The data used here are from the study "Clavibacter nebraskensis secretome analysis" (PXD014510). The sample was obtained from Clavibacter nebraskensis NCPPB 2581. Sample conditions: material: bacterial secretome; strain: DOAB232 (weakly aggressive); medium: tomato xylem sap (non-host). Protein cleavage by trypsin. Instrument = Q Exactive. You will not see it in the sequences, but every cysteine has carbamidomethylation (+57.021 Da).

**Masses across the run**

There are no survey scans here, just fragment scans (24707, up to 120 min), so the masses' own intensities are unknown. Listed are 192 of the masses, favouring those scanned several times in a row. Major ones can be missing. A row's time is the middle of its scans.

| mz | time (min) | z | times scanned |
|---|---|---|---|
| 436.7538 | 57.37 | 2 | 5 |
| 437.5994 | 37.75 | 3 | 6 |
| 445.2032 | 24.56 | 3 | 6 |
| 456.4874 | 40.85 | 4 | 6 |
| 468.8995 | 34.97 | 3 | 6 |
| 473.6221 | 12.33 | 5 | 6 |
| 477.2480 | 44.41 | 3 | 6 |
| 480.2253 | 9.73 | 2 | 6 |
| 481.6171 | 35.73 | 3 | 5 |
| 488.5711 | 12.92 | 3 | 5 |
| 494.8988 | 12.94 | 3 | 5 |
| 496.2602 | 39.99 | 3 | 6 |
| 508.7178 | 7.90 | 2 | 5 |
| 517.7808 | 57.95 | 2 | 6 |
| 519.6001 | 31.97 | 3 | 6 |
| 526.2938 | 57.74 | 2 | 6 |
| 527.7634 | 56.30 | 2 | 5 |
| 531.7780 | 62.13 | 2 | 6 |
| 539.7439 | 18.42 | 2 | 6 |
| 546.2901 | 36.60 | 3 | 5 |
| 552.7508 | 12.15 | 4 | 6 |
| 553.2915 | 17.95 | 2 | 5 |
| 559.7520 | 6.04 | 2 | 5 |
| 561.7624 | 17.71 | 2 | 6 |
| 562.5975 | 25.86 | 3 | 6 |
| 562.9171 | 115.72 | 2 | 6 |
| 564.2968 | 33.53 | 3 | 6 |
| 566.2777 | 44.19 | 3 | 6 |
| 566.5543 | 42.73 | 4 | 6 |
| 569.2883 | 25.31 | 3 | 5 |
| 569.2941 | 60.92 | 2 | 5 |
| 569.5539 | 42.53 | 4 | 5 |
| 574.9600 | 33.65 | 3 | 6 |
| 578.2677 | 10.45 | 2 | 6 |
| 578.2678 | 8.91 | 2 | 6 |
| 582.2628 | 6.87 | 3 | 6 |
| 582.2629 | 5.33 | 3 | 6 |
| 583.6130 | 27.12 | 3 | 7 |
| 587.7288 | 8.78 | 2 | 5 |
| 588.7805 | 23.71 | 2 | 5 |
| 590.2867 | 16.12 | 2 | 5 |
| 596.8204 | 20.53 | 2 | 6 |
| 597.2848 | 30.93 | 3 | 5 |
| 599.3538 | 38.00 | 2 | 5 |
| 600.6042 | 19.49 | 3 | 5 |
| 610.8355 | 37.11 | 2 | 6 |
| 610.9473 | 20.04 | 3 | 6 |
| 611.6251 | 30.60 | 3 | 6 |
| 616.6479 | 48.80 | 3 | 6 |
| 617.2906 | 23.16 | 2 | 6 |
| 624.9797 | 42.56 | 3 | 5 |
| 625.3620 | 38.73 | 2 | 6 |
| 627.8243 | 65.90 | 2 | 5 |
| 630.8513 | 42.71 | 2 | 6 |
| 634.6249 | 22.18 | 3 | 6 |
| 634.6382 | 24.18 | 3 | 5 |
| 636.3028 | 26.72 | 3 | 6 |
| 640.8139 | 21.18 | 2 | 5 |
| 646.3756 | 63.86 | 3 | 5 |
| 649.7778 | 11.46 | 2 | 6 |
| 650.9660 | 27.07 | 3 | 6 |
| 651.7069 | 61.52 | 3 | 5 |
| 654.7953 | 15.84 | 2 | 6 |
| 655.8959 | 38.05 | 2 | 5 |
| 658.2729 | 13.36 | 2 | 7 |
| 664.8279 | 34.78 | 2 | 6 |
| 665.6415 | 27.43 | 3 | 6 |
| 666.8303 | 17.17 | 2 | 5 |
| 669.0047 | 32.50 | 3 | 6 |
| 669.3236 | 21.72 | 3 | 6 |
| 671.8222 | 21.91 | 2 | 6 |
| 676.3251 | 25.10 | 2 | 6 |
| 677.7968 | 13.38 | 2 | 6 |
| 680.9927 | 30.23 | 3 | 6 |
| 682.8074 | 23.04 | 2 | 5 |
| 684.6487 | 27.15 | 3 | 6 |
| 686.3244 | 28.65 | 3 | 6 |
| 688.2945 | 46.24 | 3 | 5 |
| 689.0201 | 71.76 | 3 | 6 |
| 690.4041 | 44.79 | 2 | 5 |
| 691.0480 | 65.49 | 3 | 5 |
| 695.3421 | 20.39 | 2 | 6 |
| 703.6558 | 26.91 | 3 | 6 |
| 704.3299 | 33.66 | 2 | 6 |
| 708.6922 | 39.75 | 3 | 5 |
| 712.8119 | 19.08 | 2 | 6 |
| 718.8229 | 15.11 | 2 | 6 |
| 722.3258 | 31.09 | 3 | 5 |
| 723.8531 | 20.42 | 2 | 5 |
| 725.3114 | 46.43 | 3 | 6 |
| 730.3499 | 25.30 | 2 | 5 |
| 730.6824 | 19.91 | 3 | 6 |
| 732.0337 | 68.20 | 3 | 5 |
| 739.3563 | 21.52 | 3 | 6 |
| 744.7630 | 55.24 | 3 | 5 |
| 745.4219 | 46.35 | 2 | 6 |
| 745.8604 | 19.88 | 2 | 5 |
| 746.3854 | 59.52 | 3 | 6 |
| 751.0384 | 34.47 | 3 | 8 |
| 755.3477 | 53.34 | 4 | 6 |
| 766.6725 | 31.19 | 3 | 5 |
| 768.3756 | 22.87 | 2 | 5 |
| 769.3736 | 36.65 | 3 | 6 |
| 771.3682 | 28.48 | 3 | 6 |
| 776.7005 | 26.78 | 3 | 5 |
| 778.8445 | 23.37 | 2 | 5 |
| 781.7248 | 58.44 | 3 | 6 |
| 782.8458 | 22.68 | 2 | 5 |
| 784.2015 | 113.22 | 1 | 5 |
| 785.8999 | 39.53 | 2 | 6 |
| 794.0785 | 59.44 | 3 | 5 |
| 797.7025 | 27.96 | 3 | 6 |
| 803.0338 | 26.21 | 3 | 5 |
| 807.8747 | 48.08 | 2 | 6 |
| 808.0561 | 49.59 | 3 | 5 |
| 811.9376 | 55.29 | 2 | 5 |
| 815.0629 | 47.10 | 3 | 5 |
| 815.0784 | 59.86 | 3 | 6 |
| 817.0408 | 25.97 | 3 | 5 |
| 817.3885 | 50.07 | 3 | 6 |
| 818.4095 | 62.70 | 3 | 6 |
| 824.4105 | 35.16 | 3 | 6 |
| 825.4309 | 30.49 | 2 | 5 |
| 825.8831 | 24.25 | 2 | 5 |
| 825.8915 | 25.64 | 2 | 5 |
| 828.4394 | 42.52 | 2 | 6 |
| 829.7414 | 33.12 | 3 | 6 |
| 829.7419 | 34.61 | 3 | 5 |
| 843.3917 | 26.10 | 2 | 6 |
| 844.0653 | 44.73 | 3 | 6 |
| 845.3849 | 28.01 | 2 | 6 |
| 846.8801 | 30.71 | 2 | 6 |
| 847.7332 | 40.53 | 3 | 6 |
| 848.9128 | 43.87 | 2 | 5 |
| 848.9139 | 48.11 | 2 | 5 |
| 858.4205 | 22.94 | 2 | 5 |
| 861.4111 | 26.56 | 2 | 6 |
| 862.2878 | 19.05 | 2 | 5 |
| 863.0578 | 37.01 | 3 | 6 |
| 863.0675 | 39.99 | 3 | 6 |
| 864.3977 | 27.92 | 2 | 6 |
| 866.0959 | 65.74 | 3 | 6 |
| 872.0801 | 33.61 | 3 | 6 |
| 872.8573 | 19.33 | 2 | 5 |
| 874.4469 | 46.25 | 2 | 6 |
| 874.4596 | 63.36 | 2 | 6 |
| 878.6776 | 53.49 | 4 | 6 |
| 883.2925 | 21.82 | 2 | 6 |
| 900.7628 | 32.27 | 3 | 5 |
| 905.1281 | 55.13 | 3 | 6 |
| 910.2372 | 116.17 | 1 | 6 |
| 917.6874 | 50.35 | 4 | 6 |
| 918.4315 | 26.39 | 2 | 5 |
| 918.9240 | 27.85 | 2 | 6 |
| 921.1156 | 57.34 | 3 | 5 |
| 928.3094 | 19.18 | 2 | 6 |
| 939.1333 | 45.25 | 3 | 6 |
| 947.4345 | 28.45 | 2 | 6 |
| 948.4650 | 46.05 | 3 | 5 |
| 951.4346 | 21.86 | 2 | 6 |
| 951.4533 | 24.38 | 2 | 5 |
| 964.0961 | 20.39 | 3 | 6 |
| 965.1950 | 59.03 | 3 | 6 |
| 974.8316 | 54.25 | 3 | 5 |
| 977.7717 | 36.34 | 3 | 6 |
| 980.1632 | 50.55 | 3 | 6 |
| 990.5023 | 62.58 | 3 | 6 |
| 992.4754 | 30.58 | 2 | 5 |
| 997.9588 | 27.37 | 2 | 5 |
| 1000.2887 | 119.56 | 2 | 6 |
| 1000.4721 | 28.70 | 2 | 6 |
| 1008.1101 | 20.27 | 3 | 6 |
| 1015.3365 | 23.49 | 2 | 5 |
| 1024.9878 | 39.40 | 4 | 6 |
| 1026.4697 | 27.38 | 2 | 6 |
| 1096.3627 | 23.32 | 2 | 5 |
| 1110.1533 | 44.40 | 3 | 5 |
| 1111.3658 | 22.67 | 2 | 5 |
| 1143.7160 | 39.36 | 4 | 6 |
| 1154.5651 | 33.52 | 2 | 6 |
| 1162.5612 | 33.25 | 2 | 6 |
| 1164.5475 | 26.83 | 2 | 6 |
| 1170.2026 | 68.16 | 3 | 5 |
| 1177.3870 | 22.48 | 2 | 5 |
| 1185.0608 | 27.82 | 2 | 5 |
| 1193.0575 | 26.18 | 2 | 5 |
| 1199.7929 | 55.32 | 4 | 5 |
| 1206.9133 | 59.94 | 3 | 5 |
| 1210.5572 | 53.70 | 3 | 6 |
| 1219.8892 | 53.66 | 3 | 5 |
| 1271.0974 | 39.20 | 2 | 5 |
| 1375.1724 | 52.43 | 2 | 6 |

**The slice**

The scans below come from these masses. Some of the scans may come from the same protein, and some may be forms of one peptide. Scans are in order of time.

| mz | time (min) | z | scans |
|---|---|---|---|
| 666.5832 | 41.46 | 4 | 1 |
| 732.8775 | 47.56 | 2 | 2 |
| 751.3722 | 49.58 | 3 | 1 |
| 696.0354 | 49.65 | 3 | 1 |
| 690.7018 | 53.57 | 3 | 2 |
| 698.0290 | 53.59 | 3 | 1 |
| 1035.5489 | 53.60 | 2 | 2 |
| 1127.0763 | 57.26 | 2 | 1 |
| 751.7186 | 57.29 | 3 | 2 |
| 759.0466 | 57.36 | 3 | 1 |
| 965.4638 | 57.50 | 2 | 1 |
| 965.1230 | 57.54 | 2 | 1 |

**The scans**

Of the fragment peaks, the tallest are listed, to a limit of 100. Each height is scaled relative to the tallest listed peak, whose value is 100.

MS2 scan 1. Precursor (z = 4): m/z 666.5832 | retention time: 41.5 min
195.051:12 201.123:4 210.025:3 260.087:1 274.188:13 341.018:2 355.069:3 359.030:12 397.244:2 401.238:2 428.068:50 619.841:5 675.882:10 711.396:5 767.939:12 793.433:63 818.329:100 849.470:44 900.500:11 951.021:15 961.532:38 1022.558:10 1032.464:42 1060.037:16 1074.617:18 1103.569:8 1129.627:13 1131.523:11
Likeliest peptide: TVSGDSGCTTYLALNTTKPHLGDVR (90%)
Fragment ions: 201.123 -> b2, 260.087 -> internal-SGD, 274.188 -> y2, 675.882 -> y12^2, 711.396 -> y13^2, 767.939 -> y14^2, 793.433 -> y7, 849.470 -> y15^2

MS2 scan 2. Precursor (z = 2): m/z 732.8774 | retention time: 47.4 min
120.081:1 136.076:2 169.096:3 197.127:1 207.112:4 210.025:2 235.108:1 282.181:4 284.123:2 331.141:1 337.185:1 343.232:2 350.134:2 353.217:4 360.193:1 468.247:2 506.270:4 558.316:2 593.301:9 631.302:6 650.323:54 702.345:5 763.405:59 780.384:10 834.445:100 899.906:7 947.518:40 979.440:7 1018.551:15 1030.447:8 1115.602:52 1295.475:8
Likeliest peptide: SFDPALAIGSPYAR (99%)
Fragment ions: 120.081 -> immonium F, 136.076 -> immonium Y, 169.096 -> internal-PA, 207.112 -> a2, 235.108 -> b2, 282.181 -> internal-PAL, 284.123 -> internal-DPA, 350.134 -> b3, 353.217 -> internal-PALA, 506.270 -> y4, 558.316 -> y11^2, 593.301 -> y5, 631.302 -> b6, 650.323 -> y6, 702.345 -> b7, 763.405 -> y7, 834.445 -> y8, 947.518 -> y9, 1018.551 -> y10, 1115.602 -> y11

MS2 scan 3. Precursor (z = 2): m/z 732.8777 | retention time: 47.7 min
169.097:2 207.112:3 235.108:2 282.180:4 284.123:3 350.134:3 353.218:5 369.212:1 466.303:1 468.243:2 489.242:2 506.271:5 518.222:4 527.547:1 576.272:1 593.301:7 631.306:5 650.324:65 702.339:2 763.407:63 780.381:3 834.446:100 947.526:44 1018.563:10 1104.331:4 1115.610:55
Same precursor as scan 2 and at about the same time. Recurring here: scan 2's y4, y5, y6, y7, y8, y9, y10 and y11.
Likeliest peptide: SFDPALAIGSPYAR (99%)
Fragment ions: 169.097 -> internal-PA, 207.112 -> a2, 235.108 -> b2, 282.180 -> internal-PAL, 284.123 -> internal-DPA, 350.134 -> b3, 353.218 -> internal-PALA, 466.303 -> internal-PALAI, 489.242 -> y4-17, 506.271 -> y4, 518.222 -> b5, 576.272 -> y5-17, 593.301 -> y5, 631.306 -> b6, 650.324 -> y6, 702.339 -> b7, 763.407 -> y7, 834.446 -> y8, 947.526 -> y9, 1018.563 -> y10, 1115.610 -> y11

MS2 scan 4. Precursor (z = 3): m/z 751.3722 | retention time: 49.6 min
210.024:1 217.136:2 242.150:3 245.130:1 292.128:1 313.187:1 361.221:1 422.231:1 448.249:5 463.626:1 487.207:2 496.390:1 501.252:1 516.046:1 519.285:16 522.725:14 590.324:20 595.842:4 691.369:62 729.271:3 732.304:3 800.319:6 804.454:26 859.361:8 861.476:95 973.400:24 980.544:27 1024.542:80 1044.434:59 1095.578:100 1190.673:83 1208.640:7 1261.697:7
Likeliest peptide: MIAGQGDDANAIAYGITAASVSR (99%)
Fragment ions: 217.136 -> a2, 242.150 -> internal-IAG, 245.130 -> b2, 292.128 -> internal-AYG, 361.221 -> y3, 422.231 -> y9-18^2, 448.249 -> y4, 501.252 -> b5, 519.285 -> y5, 590.324 -> y6, 691.369 -> y7, 804.454 -> y8, 859.361 -> b9, 861.476 -> y9, 973.400 -> b10, 1024.542 -> y10, 1044.434 -> b11, 1095.578 -> y11, 1208.640 -> y12, 1261.697 -> y13-18

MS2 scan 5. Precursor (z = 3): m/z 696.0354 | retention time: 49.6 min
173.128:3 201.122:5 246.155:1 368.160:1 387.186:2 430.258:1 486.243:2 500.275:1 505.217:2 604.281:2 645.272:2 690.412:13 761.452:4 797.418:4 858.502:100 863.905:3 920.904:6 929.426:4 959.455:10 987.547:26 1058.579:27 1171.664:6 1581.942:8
Likeliest peptide: SLADVAGGPM(ox)IAEPASTILTR (90%)
Fragment ions: 173.128 -> a2, 201.122 -> b2, 387.186 -> b4, 690.412 -> y6, 761.452 -> y7, 858.502 -> y8, 987.547 -> y9, 1058.579 -> y10, 1171.664 -> y11

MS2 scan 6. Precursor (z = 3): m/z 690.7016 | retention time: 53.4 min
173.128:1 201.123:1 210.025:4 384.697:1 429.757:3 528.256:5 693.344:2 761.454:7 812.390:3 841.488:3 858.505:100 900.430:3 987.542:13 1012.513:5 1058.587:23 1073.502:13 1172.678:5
Against scan 5, this peptide measures about 16.00 Da lighter. The peaks in common include that scan's b2, y7, y8, y9 and y10.
Likeliest peptide: SLADVAGGPMIAEPASTILTR (90%)
Fragment ions: 173.128 -> a2, 201.123 -> b2, 429.757 -> y8^2, 761.454 -> y7, 841.488 -> y8-17, 858.505 -> y8, 987.542 -> y9, 1012.513 -> b11, 1058.587 -> y10

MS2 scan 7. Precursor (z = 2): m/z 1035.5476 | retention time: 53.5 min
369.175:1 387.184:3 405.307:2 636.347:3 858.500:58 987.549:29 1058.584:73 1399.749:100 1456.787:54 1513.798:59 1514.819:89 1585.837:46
The same neutral mass as scan 6, in a different charge state and at about the same time. Recurring here: scan 6's y8, y9 and y10.
Likeliest peptide: SLADVAGGPMIAEPASTILTR (90%)
Fragment ions: 369.175 -> b4-18, 387.184 -> b4, 858.500 -> y8, 987.549 -> y9, 1058.584 -> y10, 1399.749 -> y13, 1456.787 -> y14, 1513.798 -> y15

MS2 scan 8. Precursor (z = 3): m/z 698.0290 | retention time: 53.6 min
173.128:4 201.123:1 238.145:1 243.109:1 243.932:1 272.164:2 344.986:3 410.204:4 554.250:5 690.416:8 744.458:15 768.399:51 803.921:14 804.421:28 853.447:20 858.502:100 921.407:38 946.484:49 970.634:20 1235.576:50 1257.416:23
Likeliest peptide: SLADVAGGPMIAEPASTILTR + a sodium ion in place of a proton (+21.982 Da) (site open) (40%) / none of these (60%)
Fragment ions: 173.128 -> a2, 201.123 -> b2, 272.164 -> b3, 690.416 -> y6, 768.399 -> b9, 803.921 -> y16^2, 853.447 -> y17^2, 858.502 -> y8, 946.484 -> y19^2

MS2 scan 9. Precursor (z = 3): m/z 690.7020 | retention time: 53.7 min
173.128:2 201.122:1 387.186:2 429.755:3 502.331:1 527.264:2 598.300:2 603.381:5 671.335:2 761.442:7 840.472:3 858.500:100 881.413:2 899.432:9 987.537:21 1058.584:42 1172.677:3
Same precursor as scan 6 and at about the same time. Recurring here: that scan's b2, y7, y8, y8^2, y9 and y10.
Likeliest peptide: SLADVAGGPMIAEPASTILTR (99%)
Fragment ions: 173.128 -> a2, 201.122 -> b2, 387.186 -> b4, 429.755 -> y8^2, 502.331 -> y4, 603.381 -> y5, 671.335 -> b8, 761.442 -> y7, 858.500 -> y8, 881.413 -> b10-18, 899.432 -> b10, 987.537 -> y9, 1058.584 -> y10

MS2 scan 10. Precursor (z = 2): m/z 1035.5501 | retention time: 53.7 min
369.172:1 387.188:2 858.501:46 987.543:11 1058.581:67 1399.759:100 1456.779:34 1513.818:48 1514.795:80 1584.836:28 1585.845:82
Same neutral mass as scan 9, at another charge and at about the same time. Shared peaks include scan 9's b4, y8, y9 and y10.
Likeliest peptide: SLADVAGGPMIAEPASTILTR (90%)
Fragment ions: 369.172 -> b4-18, 387.188 -> b4, 858.501 -> y8, 987.543 -> y9, 1058.581 -> y10, 1399.759 -> y13, 1456.779 -> y14, 1584.836 -> y16

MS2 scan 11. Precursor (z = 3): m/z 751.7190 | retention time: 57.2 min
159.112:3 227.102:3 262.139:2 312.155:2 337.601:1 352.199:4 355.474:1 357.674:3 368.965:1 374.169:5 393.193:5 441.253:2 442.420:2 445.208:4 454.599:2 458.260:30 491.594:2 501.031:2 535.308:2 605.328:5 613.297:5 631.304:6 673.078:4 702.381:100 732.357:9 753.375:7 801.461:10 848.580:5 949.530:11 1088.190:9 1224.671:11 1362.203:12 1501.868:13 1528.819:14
Likeliest peptide: SVPEFASVTAQSTFVPFPVDK (90%)
Fragment ions: 159.112 -> a2, 227.102 -> internal-PE, 262.139 -> y2, 312.155 -> internal-PVD, 374.169 -> internal-PEF, 445.208 -> internal-PEFA, 458.260 -> y4, 605.328 -> y5, 613.297 -> b6-18, 631.304 -> b6, 702.381 -> y6

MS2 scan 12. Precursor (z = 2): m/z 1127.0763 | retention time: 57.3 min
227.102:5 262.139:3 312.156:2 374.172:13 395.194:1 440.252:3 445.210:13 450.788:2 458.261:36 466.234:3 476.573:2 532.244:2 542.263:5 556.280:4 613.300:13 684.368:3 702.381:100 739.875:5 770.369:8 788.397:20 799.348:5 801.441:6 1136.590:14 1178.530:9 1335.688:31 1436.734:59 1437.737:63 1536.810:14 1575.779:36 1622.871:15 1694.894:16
The same neutral mass as scan 11, at another charge and at about the same time. Shared peaks include that scan's y2, y4 and y6.
Likeliest peptide: SVPEFASVTAQSTFVPFPVDK (90%)
Fragment ions: 227.102 -> internal-PE, 262.139 -> y2, 312.156 -> internal-PVD, 374.172 -> internal-PEF, 395.194 -> b4-18, 440.252 -> y4-18, 445.210 -> internal-PEFA, 458.261 -> y4, 542.263 -> b5-18, 613.300 -> b6-18, 684.368 -> y6-18, 702.381 -> y6, 801.441 -> y7, 1136.590 -> y10, 1335.688 -> y12, 1436.734 -> y13, 1437.737 -> y13 M+1

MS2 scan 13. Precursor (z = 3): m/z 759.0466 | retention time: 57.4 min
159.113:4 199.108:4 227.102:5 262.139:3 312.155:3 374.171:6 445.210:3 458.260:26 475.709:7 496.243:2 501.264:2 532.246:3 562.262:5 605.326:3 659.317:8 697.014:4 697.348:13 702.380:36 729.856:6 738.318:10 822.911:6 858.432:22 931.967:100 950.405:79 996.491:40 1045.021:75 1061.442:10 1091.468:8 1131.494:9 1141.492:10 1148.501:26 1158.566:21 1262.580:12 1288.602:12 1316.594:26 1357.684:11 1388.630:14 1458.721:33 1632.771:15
Likeliest peptide: no confident match

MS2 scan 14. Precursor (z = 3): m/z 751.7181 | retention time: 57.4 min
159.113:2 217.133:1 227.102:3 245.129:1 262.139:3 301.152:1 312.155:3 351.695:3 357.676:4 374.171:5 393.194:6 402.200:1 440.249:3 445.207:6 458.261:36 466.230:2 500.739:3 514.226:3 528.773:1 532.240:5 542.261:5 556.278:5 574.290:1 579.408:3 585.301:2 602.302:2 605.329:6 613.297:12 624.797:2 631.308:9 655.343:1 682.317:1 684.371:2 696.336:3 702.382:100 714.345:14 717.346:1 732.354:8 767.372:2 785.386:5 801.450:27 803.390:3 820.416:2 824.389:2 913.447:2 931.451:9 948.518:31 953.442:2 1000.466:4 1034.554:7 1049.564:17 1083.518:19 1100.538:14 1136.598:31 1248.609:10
Same precursor as scan 11 and at about the same time. The peaks in common include that scan's b6, y2, y4, y5 and y6.
Likeliest peptide: SVPEFASVTAQSTFVPFPVDK (90%)
Fragment ions: 159.113 -> a2, 217.133 -> internal-PF-28, 227.102 -> internal-PE, 245.129 -> internal-PF, 262.139 -> y2, 301.152 -> internal-TAQ, 312.155 -> internal-PVD, 351.695 -> y6^2, 374.171 -> internal-PEF, 440.249 -> y4-18, 445.207 -> internal-PEFA, 458.261 -> y4, 532.240 -> internal-PEFAS, 542.261 -> b5-18, 556.278 -> internal-PFPVD, 605.329 -> y5, 613.297 -> b6-18, 631.308 -> b6, 684.371 -> y6-18, 702.382 -> y6, 801.450 -> y7, 948.518 -> y8, 1049.564 -> y9, 1136.598 -> y10

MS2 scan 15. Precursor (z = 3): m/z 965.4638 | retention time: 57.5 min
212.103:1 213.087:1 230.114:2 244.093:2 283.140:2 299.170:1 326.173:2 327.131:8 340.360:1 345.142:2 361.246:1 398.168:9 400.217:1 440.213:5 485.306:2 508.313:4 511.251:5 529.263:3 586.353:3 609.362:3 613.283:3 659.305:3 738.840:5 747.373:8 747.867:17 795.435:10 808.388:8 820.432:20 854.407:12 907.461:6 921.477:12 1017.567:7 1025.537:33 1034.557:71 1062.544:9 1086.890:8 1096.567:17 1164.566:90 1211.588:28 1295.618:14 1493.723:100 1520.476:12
Likeliest peptide: DGATIAPDLATDTGTPNADATEWTFTLK selected as M+1 (90%)
Fragment ions: 212.103 -> internal-PN, 213.087 -> internal-PD, 230.114 -> internal-GAT, 244.093 -> b3, 283.140 -> internal-PNA, 326.173 -> internal-PDL, 327.131 -> b4-18, 345.142 -> b4, 361.246 -> y3, 398.168 -> internal-PNAD, 440.213 -> b5-18, 508.313 -> y4, 511.251 -> b6-18, 529.263 -> b6, 609.362 -> y5, 613.283 -> internal-PDLATD, 738.840 -> y13-17^2, 747.373 -> y13^2, 795.435 -> y6, 907.461 -> b10-18, 1025.537 -> y8, 1096.567 -> y9, 1211.588 -> y10, 1493.723 -> y13

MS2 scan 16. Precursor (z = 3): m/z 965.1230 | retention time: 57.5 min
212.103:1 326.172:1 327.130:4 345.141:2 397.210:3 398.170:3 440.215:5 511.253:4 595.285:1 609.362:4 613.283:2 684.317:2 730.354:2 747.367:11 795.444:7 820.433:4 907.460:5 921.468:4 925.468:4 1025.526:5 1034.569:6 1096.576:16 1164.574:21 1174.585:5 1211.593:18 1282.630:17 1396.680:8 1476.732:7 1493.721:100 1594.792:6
Likeliest peptide: DGATIAPDLATDTGTPNADATEWTFTLK (90%)
Fragment ions: 212.103 -> internal-PN, 326.172 -> internal-PDL, 327.130 -> b4-18, 345.141 -> b4, 397.210 -> internal-IAPD, 398.170 -> internal-PNAD, 440.215 -> b5-18, 511.253 -> b6-18, 609.362 -> y5, 613.283 -> internal-PDLATD, 747.367 -> y13^2, 795.444 -> y6, 907.460 -> b10-18, 925.468 -> b10, 1025.526 -> y8, 1096.576 -> y9, 1211.593 -> y10, 1282.630 -> y11, 1396.680 -> y12, 1493.721 -> y13, 1594.792 -> y14

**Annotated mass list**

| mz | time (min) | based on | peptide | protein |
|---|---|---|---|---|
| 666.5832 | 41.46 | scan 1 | TVSGDSGCTTYLALNTTKPHLGDVR | bldKB |
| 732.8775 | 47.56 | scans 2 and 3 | SFDPALAIGSPYAR | bldKB |
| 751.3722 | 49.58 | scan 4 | MIAGQGDDANAIAYGITAASVSR | bldKB |
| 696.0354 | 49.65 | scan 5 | SLADVAGGPM(ox)IAEPASTILTR | bldKB |
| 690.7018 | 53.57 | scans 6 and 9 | SLADVAGGPMIAEPASTILTR | bldKB |
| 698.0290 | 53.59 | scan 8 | SLADVAGGPMIAEPASTILTR, carrying a sodium ion in place of a proton (+21.982 Da) at an undetermined site (only a guess) | bldKB, if the peptide is right |
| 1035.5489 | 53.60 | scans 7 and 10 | SLADVAGGPMIAEPASTILTR | bldKB |
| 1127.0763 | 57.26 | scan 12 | SVPEFASVTAQSTFVPFPVDK | bldKB |
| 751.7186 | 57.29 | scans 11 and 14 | SVPEFASVTAQSTFVPFPVDK | bldKB |
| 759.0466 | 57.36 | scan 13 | unknown | - |
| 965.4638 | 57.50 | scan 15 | DGATIAPDLATDTGTPNADATEWTFTLK selected as M+1 | bldKB |
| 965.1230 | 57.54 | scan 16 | DGATIAPDLATDTGTPNADATEWTFTLK | bldKB |

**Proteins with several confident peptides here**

- Scans 1, 2, 3, 4, 5, 6, 7, 9, 10, 11, 12, 14, 15 and 16: 6 peptides of Peptide ABC transporter, substrate-binding lipoprotein (bldKB, A0AAI8ZGW7). These scans cover residues 81-108, 131-144, 180-200, 267-289, 299-323 and 336-356 of its 559 residues. Scan 8 may belong here too.